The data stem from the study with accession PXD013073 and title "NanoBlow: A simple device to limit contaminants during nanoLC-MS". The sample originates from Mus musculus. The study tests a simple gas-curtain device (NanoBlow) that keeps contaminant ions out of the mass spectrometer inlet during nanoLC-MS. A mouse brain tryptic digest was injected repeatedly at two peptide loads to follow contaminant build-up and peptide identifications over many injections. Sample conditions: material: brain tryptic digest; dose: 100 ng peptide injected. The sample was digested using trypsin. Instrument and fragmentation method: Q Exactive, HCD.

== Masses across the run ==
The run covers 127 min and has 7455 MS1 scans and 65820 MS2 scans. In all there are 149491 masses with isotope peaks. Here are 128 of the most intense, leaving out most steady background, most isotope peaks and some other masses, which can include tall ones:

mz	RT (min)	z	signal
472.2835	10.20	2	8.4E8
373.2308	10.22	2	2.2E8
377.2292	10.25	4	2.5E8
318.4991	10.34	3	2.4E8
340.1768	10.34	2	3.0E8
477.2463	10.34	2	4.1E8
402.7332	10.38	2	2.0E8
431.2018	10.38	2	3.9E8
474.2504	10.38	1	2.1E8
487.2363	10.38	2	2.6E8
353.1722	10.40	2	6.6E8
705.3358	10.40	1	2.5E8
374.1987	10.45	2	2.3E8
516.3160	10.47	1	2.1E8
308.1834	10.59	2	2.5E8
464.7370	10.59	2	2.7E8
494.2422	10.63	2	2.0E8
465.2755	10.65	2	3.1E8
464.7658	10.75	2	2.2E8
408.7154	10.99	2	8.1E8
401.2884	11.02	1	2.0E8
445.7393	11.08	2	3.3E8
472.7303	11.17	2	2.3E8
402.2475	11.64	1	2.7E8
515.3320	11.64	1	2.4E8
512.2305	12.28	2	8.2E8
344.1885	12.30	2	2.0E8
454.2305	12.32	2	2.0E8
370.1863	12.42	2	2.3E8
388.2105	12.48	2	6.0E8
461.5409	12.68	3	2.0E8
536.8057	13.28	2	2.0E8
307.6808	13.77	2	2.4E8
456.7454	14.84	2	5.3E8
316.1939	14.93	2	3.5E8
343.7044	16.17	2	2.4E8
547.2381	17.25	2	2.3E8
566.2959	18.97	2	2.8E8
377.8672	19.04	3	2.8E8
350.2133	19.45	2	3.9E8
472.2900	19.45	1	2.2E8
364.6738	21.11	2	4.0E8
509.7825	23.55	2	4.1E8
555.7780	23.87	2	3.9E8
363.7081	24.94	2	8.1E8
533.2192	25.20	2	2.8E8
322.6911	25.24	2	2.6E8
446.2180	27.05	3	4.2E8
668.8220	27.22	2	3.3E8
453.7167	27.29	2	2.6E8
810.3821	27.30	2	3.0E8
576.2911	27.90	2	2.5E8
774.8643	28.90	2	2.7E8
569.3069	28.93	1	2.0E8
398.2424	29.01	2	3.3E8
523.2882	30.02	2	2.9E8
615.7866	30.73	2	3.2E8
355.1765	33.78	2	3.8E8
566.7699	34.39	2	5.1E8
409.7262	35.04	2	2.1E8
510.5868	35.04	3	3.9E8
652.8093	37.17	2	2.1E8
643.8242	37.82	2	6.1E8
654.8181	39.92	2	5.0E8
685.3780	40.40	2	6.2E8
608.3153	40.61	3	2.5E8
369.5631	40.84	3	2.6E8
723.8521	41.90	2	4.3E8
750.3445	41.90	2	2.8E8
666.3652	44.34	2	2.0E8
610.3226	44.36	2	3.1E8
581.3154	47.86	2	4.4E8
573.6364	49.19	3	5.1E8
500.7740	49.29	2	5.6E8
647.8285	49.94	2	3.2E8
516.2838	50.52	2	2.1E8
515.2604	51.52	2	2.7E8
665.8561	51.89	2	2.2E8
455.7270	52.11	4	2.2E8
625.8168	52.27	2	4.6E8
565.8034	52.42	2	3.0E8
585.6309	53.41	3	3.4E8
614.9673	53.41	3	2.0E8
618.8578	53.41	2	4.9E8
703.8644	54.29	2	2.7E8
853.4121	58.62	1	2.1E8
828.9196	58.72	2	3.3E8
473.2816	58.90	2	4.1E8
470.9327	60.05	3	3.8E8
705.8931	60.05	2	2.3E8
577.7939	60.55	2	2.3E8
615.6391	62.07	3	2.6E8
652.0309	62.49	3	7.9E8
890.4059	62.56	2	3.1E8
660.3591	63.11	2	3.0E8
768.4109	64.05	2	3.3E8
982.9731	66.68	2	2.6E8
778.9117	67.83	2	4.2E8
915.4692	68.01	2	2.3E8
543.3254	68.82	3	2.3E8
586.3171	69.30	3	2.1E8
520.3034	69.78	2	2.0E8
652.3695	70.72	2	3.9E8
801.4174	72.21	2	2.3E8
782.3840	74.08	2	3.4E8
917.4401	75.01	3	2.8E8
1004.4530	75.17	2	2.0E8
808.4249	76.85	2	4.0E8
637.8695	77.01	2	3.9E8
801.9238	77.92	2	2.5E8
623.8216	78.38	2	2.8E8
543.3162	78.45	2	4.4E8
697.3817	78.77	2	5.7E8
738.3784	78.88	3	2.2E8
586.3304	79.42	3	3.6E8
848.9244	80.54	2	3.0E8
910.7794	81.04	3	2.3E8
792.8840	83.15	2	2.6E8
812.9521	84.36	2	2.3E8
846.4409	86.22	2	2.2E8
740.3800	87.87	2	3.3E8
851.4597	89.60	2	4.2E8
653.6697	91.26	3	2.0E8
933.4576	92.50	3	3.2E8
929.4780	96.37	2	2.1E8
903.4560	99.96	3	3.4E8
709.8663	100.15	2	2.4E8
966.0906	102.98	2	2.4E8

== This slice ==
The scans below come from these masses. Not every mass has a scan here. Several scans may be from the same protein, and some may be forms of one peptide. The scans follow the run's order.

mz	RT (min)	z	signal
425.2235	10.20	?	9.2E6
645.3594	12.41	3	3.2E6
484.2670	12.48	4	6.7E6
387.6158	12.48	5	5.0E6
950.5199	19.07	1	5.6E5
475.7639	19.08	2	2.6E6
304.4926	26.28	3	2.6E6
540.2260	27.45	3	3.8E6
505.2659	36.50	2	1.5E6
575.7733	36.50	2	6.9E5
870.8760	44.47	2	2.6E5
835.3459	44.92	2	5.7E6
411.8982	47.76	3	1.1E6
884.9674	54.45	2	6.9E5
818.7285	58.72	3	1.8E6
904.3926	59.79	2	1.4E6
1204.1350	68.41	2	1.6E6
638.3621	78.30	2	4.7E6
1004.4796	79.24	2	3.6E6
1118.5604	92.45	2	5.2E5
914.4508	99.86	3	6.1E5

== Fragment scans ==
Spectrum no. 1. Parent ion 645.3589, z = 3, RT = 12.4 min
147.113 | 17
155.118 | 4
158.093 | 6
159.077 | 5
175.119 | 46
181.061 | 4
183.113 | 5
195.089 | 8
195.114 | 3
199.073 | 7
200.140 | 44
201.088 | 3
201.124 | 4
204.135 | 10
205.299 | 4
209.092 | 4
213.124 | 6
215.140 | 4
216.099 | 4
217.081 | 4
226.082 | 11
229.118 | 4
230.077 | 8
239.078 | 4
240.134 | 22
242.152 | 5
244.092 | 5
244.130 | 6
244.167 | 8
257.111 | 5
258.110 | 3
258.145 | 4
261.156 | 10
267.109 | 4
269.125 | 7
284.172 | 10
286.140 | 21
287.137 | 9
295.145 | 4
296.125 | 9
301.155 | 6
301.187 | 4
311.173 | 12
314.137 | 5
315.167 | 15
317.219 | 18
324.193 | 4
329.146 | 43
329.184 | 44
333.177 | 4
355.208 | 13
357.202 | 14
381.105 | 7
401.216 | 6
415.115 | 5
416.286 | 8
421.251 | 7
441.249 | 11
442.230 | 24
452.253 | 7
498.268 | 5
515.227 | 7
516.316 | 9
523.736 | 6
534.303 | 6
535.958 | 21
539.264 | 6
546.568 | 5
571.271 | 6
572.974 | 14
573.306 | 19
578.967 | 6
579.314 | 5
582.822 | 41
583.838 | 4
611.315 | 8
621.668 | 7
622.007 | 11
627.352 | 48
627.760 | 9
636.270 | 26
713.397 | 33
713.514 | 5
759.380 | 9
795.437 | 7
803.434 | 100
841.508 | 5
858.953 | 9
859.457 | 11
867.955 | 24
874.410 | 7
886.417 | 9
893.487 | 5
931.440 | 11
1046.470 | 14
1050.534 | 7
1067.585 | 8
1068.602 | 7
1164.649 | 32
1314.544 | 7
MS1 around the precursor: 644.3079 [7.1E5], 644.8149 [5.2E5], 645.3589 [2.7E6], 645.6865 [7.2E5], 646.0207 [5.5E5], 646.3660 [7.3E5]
What each peak is: 175.119 y1, 401.216 y3, 713.397 y6, 357.202 y6^2, 421.251 y7^2, 1067.585 y9, 534.303 y9^2, 1164.649 y10, 582.822 y10^2, 803.434 y14^2, 535.958 y14^3, 867.955 y15^2, 621.668 y16^3, 200.140 b2, 329.184 b3, 158.093 y1-17, 287.137 y2-17, 858.953 y15-18^2, 183.113 b2-17, 311.173 b3-18, 301.187 a3, 296.125 int(EPS-18), 314.137 int(EPS), 442.230 int(KEPS), 452.253 int(EKPP), 622.007 y16^3 iso1, 859.457 y15-18^2 iso1
Likeliest peptide: AKEPSEKPPEKPSKPER
Confidence: 99%
Protein: Microtubule-associated protein 1A (Map1a, Q9QYR6)

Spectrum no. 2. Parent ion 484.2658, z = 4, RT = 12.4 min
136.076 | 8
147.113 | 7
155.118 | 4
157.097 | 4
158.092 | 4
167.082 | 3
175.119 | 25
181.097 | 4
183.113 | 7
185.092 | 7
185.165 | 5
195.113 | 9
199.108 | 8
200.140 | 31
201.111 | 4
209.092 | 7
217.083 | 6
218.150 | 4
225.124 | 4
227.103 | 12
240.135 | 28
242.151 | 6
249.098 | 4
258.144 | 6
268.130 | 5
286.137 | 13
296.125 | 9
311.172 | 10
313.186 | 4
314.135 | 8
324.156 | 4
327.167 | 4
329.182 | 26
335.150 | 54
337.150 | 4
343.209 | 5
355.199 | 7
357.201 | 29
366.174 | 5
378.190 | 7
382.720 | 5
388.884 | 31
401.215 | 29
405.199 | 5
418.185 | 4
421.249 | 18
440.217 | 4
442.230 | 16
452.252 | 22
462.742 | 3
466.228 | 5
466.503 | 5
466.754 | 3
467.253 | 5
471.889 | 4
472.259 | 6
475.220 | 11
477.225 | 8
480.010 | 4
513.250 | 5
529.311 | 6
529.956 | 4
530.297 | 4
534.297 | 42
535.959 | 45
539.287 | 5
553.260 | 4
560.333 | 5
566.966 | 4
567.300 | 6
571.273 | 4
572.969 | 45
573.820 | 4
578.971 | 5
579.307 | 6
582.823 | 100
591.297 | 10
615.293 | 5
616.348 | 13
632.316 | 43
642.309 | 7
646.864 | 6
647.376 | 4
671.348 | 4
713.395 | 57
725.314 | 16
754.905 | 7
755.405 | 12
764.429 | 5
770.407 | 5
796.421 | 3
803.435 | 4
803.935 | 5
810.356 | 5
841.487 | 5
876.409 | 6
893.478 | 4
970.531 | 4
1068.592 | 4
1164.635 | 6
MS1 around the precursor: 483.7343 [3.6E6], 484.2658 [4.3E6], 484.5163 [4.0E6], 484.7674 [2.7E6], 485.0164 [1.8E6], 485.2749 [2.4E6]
Same neutral mass as scan 1, in a different charge state and at about the same time. The peaks in common include scan 1's y6, y6^2, y7^2, y9^2, y10, y10^2, y14^2 and y14^3.
What each peak is: 175.119 y1, 401.215 y3, 201.111 y3^2, 529.311 y4, 616.348 y5, 713.395 y6, 357.201 y6^2, 841.487 y7, 421.249 y7^2, 970.531 y8, 534.297 y9^2, 1164.635 y10, 582.823 y10^2, 388.884 y10^3, 754.905 y13^2, 803.435 y14^2, 535.959 y14^3, 578.971 y15^3, 466.503 y16^4, 200.140 b2, 329.182 b3, 642.309 b6, 770.407 b7, 158.092 y1-17, 573.820 y10-18^2, 183.113 b2-17, 311.172 b3-18, 480.010 parent-17^4, 157.097 int(PS-28), 167.082 int(PS-18), 185.092 int(PS), 195.113 int(PP), 199.108 int(EP-28), 209.092 int(EP-18), 217.083 int(SE), 227.103 int(EP), 240.135 int(KE-18), 258.144 int(KE), 296.125 int(EPS-18), 313.186 int(KPS), 314.135 int(EPS), 324.156 int(PPE), 355.199 int(KEP), 442.230 int(KEPS), 452.252 int(EKPP), 539.287 int(PSEKP), 466.754 y16^4 iso1, 579.307 y15^3 iso1, 755.405 y13^2 iso1, 803.935 y14^2 iso1
Likeliest peptide: AKEPSEKPPEKPSKPER
Confidence: 99%
Protein: Microtubule-associated protein 1A (Map1a, Q9QYR6)

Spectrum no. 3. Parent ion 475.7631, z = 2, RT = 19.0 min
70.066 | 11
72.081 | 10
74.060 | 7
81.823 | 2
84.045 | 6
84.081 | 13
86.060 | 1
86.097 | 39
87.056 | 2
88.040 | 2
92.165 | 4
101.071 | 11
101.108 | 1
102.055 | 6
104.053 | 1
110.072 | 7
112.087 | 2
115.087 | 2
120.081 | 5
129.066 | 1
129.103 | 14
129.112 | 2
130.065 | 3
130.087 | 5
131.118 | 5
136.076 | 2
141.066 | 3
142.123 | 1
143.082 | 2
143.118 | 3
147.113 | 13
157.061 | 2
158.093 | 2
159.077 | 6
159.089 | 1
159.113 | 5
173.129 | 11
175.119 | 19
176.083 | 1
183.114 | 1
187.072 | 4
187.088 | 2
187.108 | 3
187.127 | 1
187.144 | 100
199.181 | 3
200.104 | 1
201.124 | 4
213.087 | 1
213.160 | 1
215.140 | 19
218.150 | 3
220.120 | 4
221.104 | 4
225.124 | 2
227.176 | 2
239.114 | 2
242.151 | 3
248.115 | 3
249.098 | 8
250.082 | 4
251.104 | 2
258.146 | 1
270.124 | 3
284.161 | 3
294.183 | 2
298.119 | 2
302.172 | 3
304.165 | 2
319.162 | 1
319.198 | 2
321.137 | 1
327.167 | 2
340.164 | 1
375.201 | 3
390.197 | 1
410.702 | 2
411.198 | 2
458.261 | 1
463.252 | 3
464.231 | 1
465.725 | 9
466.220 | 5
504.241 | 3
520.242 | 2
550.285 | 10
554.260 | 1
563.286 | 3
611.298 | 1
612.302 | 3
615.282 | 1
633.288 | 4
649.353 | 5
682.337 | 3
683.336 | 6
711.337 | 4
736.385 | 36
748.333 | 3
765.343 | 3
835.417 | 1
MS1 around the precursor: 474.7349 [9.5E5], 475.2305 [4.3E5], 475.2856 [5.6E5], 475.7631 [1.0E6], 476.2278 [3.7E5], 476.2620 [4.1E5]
What each peak is: 147.113 y1, 218.150 y2, 319.198 y3, 463.252 y5, 550.285 y6, 649.353 y7, 736.385 y8, 215.140 b2, 302.172 b3, 129.103 y1-18, 130.087 y1-17, 201.124 y2-17, 284.161 b3-18, 74.060 a1, 187.144 a2, 159.113 int(SV-28), 187.108 int(SV), 72.081 imm. V, 84.081 imm. K-17, 86.097 imm. L/I, 101.108 imm. K
Likeliest peptide: TISVSGSTAK
Confidence: 99%
Protein: DmX-like protein 2 (Dmxl2, Q8BPN8)

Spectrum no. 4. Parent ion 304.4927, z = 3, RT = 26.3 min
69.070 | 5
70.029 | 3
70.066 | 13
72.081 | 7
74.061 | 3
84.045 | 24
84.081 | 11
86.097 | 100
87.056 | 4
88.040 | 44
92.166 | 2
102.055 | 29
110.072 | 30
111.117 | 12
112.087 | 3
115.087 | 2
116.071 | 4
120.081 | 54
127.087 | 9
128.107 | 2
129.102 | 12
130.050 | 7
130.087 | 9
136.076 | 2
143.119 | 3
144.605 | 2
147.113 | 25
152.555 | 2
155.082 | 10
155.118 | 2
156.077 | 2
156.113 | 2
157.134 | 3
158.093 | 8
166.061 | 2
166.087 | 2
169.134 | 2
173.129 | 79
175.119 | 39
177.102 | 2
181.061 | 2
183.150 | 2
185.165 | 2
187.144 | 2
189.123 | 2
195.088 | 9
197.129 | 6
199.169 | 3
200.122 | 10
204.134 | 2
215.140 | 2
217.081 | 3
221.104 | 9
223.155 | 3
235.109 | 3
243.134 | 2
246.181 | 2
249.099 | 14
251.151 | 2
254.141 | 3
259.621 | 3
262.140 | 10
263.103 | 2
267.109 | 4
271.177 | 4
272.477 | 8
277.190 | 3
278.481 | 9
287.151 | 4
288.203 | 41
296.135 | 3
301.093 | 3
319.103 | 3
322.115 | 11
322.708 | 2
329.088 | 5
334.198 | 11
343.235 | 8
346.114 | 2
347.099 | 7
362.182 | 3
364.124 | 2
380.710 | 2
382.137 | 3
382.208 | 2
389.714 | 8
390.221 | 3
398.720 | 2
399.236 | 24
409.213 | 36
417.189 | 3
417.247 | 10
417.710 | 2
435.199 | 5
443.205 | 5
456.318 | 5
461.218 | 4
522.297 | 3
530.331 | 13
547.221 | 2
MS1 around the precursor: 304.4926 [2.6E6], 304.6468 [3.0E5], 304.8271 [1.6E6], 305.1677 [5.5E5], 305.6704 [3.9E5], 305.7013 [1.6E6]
What each peak is: 175.119 y1, 288.203 y2, 144.605 y2^2, 417.247 y3, 530.331 y4, 334.198 y5^2, 398.720 y6^2, 382.137 b3, 158.093 y1-17, 271.177 y2-17, 399.236 y3-18, 200.122 y3-18^2, 389.714 y6-18^2, 364.124 b3-18, 88.040 a1, 217.081 a2, 84.045 imm. E-18, 86.097 imm. L/I, 102.055 imm. E, 110.072 imm. H, 112.087 imm. R-17
Likeliest peptide: DEHLELR
Confidence: 99%
Protein: Microtubule-associated protein 1A (Map1a, Q9QYR6)

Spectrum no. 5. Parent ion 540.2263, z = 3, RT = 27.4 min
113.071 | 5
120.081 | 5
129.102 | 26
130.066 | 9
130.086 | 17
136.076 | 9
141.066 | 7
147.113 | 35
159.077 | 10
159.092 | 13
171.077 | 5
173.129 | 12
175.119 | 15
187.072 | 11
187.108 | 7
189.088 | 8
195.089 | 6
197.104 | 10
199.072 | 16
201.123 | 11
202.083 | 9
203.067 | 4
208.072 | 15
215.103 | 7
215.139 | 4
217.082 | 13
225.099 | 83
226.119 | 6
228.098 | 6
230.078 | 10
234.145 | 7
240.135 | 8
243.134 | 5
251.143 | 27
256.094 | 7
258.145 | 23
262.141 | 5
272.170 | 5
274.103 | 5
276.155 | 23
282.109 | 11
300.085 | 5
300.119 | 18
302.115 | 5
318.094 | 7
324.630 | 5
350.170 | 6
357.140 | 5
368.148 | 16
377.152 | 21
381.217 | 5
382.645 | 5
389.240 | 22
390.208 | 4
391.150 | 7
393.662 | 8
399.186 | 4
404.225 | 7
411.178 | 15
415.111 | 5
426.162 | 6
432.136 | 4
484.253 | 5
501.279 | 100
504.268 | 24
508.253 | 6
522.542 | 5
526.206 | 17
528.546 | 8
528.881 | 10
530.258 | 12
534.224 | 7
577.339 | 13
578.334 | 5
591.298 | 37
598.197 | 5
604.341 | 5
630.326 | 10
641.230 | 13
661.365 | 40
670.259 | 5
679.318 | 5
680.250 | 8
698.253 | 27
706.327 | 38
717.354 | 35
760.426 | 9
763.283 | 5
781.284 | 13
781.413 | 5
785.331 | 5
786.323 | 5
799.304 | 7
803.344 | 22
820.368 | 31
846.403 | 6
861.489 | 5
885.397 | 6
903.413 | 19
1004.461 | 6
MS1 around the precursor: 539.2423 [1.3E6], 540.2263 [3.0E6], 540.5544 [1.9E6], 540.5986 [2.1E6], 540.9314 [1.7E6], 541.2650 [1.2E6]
What each peak is: 147.113 y1, 276.155 y2, 389.240 y3, 504.268 y4, 591.298 y5, 706.327 y6, 820.368 y7, 225.099 b2, 411.178 b3, 526.206 b4, 641.230 b5, 698.253 b6, 799.304 b7, 129.102 y1-18, 130.086 y1-17, 258.145 y2-18, 803.344 y7-17, 903.413 y8-18, 680.250 b6-18, 781.284 b7-18, 391.150 b7-18^2, 197.104 a2, 670.259 a6, 534.224 parent-18^3, 141.066 int(GT-18), 159.077 int(GT), 202.083 int(ND-28), 203.067 int(DS), 215.139 int(LE-28), 230.078 int(ND), 243.134 int(LE), 256.094 int(DGT-18), 274.103 int(DGT), 300.085 int(DSD-18), 302.115 int(WD), 318.094 int(DSD), 432.136 int(NDSD), 159.092 imm. W
Likeliest peptide: SHWDDGTNDSDLEK
Confidence: 99%
Protein: Microtubule-associated protein 1A (Map1a, Q9QYR6)
Further peaks fit a co-eluting peptide: VDNSSLTGESEPQTR, 3+, precursor 540.59. Ions: 175.119 y1, 215.103 b2, 404.225 y3, 501.279 y4, 630.326 y5, 717.354 y6, 1004.461 y9

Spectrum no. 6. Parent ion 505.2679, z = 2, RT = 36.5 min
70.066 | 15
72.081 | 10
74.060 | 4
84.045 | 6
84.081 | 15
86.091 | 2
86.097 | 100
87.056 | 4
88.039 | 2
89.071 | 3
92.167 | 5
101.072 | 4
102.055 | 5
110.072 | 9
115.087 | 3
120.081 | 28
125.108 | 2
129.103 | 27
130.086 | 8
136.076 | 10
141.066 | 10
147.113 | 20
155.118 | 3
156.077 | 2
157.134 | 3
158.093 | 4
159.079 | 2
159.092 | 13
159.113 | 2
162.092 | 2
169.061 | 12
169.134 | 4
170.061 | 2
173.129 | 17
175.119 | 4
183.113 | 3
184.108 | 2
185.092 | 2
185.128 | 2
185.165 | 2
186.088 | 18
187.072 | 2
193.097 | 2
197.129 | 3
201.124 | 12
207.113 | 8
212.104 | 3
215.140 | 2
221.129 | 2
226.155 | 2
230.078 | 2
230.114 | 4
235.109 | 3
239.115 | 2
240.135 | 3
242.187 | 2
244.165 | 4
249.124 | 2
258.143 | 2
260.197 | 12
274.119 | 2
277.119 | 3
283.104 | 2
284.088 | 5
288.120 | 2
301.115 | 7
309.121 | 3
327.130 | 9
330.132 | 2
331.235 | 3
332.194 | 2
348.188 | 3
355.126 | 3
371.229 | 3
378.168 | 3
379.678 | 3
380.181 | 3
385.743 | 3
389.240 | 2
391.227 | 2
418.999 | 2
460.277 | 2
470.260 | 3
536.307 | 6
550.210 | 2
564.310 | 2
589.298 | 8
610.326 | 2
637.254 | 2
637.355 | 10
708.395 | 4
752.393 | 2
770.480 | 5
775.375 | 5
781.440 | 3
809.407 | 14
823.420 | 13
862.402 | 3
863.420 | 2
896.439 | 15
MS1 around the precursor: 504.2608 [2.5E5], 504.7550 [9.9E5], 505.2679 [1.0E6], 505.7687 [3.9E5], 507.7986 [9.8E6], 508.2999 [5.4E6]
What each peak is: 147.113 y1, 260.197 y2, 331.235 y3, 460.277 y4, 809.407 y7, 896.439 y8, 201.124 b2, 258.143 b3, 863.420 b8, 129.103 y1-18, 130.086 y1-17, 242.187 y2-18, 183.113 b2-18, 240.135 b3-18, 173.129 a2, 330.132 int(EEA), 84.045 imm. E-18, 84.081 imm. K-17, 86.097 imm. L/I, 102.055 imm. E, 136.076 imm. Y
Likeliest peptide: LSGYEEALK
Confidence: 99%
Protein: Cytoskeleton-associated protein 5 (Ckap5, A2AGT5)

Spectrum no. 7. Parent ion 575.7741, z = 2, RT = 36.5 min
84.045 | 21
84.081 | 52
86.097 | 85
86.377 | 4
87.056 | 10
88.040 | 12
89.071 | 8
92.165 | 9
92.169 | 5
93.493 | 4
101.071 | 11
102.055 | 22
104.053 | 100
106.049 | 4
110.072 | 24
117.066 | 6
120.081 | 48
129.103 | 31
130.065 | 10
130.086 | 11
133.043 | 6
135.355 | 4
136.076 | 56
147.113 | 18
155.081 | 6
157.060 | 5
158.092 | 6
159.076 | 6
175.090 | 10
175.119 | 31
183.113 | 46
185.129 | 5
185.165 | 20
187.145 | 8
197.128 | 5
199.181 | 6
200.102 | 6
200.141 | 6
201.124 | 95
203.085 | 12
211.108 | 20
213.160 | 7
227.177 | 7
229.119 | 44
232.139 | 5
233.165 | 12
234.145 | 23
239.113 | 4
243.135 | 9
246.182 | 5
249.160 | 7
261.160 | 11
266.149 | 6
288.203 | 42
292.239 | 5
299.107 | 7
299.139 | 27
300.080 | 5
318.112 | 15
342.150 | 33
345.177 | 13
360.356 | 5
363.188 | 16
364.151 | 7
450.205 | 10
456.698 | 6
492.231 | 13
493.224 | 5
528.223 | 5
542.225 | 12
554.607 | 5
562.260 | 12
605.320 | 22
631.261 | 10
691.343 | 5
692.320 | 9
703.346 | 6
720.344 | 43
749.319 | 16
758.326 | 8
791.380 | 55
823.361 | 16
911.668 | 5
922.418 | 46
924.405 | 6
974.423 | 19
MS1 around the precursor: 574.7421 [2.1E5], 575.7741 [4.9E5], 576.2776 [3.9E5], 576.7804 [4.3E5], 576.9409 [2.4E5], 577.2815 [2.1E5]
What each peak is: 147.113 y1, 234.145 y2, 363.188 y3, 492.231 y4, 605.320 y5, 720.344 y6, 791.380 y7, 922.418 y8, 229.119 b2, 129.103 y1-18, 130.086 y1-17, 345.177 y3-18, 211.108 b2-18, 342.150 b3-18, 102.055 a1, 201.124 a2, 175.090 int(MA-28), 203.085 int(MA), 243.135 int(LE), 318.112 int(MAD), 84.045 imm. E-18, 84.081 imm. K-17, 86.097 imm. L/I, 88.040 imm. D, 104.053 imm. M
Likeliest peptide: EVMADLEESK
Confidence: 99%
Protein: AMP deaminase 2 (Ampd2, Q9DBT5)

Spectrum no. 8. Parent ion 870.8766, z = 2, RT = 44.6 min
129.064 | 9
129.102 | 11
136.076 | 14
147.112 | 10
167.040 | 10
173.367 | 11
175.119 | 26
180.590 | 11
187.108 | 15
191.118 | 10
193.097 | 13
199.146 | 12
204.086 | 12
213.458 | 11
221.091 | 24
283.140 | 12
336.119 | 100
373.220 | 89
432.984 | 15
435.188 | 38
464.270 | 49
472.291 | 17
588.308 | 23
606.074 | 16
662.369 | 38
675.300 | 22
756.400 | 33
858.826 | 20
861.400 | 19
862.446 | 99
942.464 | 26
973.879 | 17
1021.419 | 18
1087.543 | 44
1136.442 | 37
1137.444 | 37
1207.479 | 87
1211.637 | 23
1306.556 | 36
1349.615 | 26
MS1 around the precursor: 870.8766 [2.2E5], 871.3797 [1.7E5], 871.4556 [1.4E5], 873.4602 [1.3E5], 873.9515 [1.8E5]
What each peak is: 175.119 y1, 373.220 y3, 472.291 y4, 861.400 y7, 1021.419 y8, 1136.442 y9, 1207.479 y10, 1306.556 y11, 221.091 b2, 336.119 b3, 435.188 b4, 193.097 a2, 199.146 int(VV), 136.076 imm. Y, 1137.444 y9 iso1
Likeliest peptide: GYDVVADC[Carbamidomethyl]C[Carbamidomethyl]DNVPTR
Confidence: 99%
Protein: Adenylyltransferase and sulfurtransferase MOCS3 (Mocs3, A2BDX3)

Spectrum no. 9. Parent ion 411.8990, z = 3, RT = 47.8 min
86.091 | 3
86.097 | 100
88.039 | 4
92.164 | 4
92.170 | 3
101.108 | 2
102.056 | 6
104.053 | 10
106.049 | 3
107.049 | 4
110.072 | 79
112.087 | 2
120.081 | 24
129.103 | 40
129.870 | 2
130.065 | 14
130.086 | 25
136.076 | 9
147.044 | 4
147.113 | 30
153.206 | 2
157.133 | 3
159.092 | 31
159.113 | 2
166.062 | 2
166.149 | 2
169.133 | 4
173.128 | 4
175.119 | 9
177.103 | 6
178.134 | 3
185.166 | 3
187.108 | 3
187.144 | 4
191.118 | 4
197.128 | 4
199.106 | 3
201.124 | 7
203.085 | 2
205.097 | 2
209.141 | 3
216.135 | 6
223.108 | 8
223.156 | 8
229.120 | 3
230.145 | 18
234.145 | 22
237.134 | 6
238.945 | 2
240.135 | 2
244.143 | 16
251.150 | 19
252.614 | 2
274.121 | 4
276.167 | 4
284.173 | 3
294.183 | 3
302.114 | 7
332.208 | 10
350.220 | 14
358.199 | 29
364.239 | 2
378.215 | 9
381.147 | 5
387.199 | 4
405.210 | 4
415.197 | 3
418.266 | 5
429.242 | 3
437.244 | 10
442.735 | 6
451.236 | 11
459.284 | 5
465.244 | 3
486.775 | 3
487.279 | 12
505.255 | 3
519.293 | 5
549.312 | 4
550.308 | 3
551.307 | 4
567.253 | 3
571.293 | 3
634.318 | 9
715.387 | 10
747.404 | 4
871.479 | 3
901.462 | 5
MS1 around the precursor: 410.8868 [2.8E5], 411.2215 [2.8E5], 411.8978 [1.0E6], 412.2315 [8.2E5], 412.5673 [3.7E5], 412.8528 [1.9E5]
What each peak is: 147.113 y1, 234.145 y2, 519.293 y4, 634.318 y5, 747.404 y6, 442.735 y7^2, 251.150 b2, 350.220 b3, 487.279 b4, 244.143 b4^2, 715.387 b6, 358.199 b6^2, 901.462 b7, 451.236 b7^2, 129.103 y1-18, 130.086 y1-17, 216.135 y2-18, 332.208 b3-18, 223.156 a2, 459.284 a4, 159.113 int(VS-28), 187.108 int(VS), 201.124 int(LD-28), 209.141 int(VH-28), 229.120 int(LD), 237.134 int(VH), 274.121 int(DW-28), 302.114 int(DW), 415.197 int(LDW), 465.244 int(VHLD), 86.097 imm. L/I, 88.039 imm. D, 101.108 imm. K, 110.072 imm. H, 159.092 imm. W
Likeliest peptide: HLVHLDWVSK
Confidence: 99%
Protein: DmX-like protein 2 (Dmxl2, Q8BPN8)

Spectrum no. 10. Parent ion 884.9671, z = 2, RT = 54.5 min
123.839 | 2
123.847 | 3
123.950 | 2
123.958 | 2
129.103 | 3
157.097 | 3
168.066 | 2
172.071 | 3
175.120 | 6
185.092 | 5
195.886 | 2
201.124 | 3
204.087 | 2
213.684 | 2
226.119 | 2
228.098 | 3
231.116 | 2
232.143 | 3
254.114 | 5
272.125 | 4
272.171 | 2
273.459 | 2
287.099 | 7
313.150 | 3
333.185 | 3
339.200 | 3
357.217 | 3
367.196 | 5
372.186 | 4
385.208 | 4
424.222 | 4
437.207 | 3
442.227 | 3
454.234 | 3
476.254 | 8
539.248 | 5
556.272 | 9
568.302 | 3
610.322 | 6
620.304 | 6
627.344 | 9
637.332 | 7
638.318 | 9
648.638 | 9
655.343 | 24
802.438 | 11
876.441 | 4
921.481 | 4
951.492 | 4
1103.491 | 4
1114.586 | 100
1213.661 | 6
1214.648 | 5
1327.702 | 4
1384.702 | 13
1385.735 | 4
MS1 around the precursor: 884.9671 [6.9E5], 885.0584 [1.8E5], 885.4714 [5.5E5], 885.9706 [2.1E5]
What each peak is: 175.120 y1, 333.185 y3, 802.438 y8, 1114.586 y11, 1213.661 y12, 1327.702 y13, 1384.702 y14, 185.092 b2, 272.125 b3, 385.208 b4, 442.227 b5, 556.272 b6, 655.343 b7, 254.114 b3-18, 367.196 b4-18, 424.222 b5-18, 539.248 b6-17, 637.332 b7-18, 638.318 b7-17, 157.097 a2, 627.344 a7, 876.441 parent-17^2, 172.071 int(GN), 201.124 int(SL), 313.150 int(PNT), 372.186 int(SLGN)
Likeliest peptide: SPSLGNVPNTPASTISAR
Confidence: 99%
Protein: Centrosomal protein of 170 kDa protein B (Cep170b, Q80U49)

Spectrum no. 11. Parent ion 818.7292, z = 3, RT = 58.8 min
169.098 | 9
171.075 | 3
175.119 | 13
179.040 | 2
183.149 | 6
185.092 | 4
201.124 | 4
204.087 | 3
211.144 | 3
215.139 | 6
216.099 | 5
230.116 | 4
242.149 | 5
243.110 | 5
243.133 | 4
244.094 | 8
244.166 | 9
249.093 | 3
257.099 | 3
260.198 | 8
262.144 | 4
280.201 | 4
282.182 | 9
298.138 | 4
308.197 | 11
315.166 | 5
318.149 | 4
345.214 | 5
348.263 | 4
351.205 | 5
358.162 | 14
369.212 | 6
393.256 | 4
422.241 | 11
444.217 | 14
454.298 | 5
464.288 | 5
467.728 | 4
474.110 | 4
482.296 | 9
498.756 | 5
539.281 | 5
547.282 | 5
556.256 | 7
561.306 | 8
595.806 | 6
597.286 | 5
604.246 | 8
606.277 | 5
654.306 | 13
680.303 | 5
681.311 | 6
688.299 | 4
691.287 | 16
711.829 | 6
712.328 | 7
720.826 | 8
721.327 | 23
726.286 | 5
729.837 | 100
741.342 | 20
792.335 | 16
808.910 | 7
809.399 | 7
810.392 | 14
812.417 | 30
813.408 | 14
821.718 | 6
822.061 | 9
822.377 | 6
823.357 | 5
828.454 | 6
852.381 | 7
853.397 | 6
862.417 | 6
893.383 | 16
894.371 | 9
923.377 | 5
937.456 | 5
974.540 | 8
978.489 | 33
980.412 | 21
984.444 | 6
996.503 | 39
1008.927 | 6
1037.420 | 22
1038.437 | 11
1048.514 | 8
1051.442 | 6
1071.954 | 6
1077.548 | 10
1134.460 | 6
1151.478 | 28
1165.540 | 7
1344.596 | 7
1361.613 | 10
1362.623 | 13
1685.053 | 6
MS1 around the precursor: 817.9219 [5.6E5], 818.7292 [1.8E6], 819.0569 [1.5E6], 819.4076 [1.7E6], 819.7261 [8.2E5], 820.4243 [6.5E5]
What each peak is: 175.119 y1, 444.217 y4, 604.246 y5, 691.287 y6, 792.335 y7, 893.383 y8, 980.412 y9, 1151.478 y11, 1361.613 y13, 681.311 y13^2, 729.837 y14^2, 169.098 b2, 282.182 b3, 369.212 b4, 482.296 b5, 812.417 b8, 996.503 b10, 1134.460 y11-17, 1344.596 y13-17, 720.826 y14-18^2, 721.327 y14-17^2, 351.205 b4-18, 464.288 b5-18, 978.489 b10-18, 183.149 int(PI-28), 185.092 int(PS), 201.124 int(IS), 211.144 int(PI), 216.099 int(SQ), 244.094 int(QD), 308.197 int(PPL), 422.241 int(PPLN), 1362.623 y13 iso1
Likeliest peptide: APISLSQDPSPPLNGSTTSC[Carbamidomethyl]GPDR
Confidence: 99%
Protein: Microtubule-associated protein 1A (Map1a, Q9QYR6)

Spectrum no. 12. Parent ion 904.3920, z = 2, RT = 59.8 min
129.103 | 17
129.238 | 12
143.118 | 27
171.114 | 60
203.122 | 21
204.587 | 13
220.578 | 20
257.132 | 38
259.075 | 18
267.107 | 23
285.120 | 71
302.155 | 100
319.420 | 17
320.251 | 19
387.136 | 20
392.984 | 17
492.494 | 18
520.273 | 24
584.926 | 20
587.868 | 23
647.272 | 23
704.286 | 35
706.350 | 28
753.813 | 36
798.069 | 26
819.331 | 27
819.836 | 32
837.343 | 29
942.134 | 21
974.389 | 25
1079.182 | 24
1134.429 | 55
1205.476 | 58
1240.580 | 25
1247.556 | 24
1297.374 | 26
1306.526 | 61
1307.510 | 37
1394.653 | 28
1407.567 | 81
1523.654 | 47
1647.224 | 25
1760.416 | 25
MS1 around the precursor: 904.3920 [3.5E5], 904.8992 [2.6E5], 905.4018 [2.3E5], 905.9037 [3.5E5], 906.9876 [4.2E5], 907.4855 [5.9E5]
What each peak is: 285.120 y2, 837.343 y6, 974.389 y7, 1134.429 y8, 1205.476 y9, 1306.526 y10, 1407.567 y11, 704.286 y11^2, 753.813 y12^2, 819.331 y13^2, 171.114 b2, 302.155 b3, 1247.556 b11, 1523.654 b13, 267.107 y2-18, 143.118 a2, 819.836 y13^2 iso1
Likeliest peptide: VAMVTTAC[Carbamidomethyl]HEFFEHE
Confidence: 99%
Protein: Protein S100-B (S100b, P50114)

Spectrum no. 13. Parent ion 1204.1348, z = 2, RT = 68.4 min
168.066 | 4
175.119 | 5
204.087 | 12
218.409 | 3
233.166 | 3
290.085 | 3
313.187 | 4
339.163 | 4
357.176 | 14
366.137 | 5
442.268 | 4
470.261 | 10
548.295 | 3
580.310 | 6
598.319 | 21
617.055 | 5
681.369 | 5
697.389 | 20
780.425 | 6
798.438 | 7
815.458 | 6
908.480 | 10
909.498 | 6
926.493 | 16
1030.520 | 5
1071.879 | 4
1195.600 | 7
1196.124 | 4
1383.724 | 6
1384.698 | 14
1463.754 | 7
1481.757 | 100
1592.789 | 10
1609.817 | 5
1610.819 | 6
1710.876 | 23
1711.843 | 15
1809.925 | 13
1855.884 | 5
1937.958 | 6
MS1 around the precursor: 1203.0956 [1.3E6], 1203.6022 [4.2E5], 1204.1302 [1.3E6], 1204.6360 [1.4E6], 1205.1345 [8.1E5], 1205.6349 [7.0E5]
What each peak is: 175.119 y1, 1030.520 y8, 1384.698 y12, 1481.757 y13, 1609.817 y14, 1710.876 y15, 1809.925 y16, 357.176 b4, 470.261 b5, 598.319 b6, 697.389 b7, 798.438 b8, 926.493 b9, 1463.754 y13-18, 1592.789 y14-17, 339.163 b4-18, 580.310 b6-18, 780.425 b8-18, 908.480 b9-18, 442.268 a5, 1195.600 parent-17^2, 313.187 int(AIQ), 1610.819 y14 iso1
Likeliest peptide: PSTAIQVTQPPASVLEQEQVER
Confidence: 90%
Protein: Microtubule-associated protein 1A (Map1a, Q9QYR6)

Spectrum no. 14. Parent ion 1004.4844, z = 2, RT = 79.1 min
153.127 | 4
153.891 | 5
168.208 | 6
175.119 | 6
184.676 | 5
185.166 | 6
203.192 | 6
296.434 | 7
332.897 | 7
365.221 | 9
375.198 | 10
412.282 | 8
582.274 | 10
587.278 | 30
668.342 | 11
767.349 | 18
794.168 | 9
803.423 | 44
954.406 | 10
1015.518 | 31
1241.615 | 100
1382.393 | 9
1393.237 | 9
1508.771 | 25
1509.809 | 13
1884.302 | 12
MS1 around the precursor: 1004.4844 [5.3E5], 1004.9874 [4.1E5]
What each peak is: 175.119 y1, 375.198 y3, 587.278 y5, 1015.518 y9, 1241.615 y11, 1508.771 y14, 803.423 y15^2, 767.349 b8
Likeliest peptide: ANC[Carbamidomethyl]GPPGLPEPAFLPDAER
Confidence: 90%
Protein: Centrosomal protein of 170 kDa protein B (Cep170b, Q80U49)

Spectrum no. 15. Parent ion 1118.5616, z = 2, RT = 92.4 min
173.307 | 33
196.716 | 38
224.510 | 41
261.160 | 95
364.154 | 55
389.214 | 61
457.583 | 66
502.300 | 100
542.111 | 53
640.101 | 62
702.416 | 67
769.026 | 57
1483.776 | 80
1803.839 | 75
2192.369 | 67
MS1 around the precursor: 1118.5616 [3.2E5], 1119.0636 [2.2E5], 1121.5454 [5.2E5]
What each peak is: 389.214 y3, 502.300 y4, 702.416 y6, 1483.776 y13, 261.160 b2, 364.154 int(FES)
Likeliest peptide: LFESEFETSSTYISILNQK
Confidence: 90%
Protein: DmX-like protein 2 (Dmxl2, Q8BPN8)

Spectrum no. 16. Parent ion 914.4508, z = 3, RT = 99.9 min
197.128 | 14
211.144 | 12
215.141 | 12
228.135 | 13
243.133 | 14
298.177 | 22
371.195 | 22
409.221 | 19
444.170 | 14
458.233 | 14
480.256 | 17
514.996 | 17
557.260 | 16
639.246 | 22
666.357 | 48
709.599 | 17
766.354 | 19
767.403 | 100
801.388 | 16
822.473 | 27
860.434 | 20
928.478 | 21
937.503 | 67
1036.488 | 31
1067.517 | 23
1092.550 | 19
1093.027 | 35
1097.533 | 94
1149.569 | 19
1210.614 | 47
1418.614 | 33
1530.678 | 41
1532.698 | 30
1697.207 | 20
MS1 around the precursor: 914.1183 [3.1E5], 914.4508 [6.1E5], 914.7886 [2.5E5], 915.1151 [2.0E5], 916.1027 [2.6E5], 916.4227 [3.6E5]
What each peak is: 409.221 y3, 480.256 y4, 666.357 y6, 767.403 y7, 937.503 y9, 1097.533 y10, 1210.614 y11, 1036.488 y18^2, 1093.027 y19^2, 1149.569 y20^2, 444.170 b4, 557.260 b5, 801.388 b7, 1418.614 b12, 766.354 b13^2, 197.128 int(IT-18), 215.141 int(IT), 243.133 int(EL), 371.195 int(QEL)
Likeliest peptide: ADQELLMYSHDN[Deamidated]IIC[Carbamidomethyl]GITSVAFSR
Confidence: 85%
Close rivals: other (15%)
Protein: Guanine nucleotide-binding protein G(I)/G(S)/G(T) subunit beta-2 (Gnb2, P62880)

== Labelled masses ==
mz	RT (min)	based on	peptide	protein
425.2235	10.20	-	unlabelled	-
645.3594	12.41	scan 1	AKEPSEKPPEKPSKPER	Map1a
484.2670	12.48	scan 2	AKEPSEKPPEKPSKPER	Map1a
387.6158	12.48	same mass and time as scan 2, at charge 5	AKEPSEKPPEKPSKPER	Map1a
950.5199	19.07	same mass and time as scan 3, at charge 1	TISVSGSTAK	Dmxl2
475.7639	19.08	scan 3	TISVSGSTAK	Dmxl2
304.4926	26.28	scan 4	DEHLELR	Map1a
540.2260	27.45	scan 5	SHWDDGTNDSDLEK	Map1a
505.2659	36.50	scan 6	LSGYEEALK	Ckap5
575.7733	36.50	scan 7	EVMADLEESK	Ampd2
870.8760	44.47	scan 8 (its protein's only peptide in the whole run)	GYDVVADC[Carbamidomethyl]C[Carbamidomethyl]DNVPTR	Mocs3 (rests on one peptide)
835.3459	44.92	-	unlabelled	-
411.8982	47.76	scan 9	HLVHLDWVSK	Dmxl2
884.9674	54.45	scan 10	SPSLGNVPNTPASTISAR	Cep170b
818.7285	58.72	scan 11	APISLSQDPSPPLNGSTTSC[Carbamidomethyl]GPDR	Map1a
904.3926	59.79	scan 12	VAMVTTAC[Carbamidomethyl]HEFFEHE	S100b
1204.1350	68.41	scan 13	PSTAIQVTQPPASVLEQEQVER	Map1a
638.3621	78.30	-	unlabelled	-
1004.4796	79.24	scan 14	ANC[Carbamidomethyl]GPPGLPEPAFLPDAER	Cep170b
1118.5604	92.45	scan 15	LFESEFETSSTYISILNQK	Dmxl2
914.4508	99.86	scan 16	ADQELLMYSHDN[Deamidated]IIC[Carbamidomethyl]GITSVAFSR	Gnb2

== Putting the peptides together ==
- Scans 1, 2, 4, 5, 11 and 13: 5 peptides of Microtubule-associated protein 1A (Map1a, Q9QYR6). These scans cover residues 363-379, 569-590, 1463-1469, 2039-2062 and 2073-2086 of its 2776 residues.
- Scans 3, 9 and 15: 3 peptides of DmX-like protein 2 (Dmxl2, Q8BPN8). These scans cover residues 1168-1177, 1397-1406 and 1756-1774 of its 3032 residues.
- Scans 10 and 14: 2 peptides of Centrosomal protein of 170 kDa protein B (Cep170b, Q80U49). These scans cover residues 1347-1364 and 1553-1571 of its 1574 residues.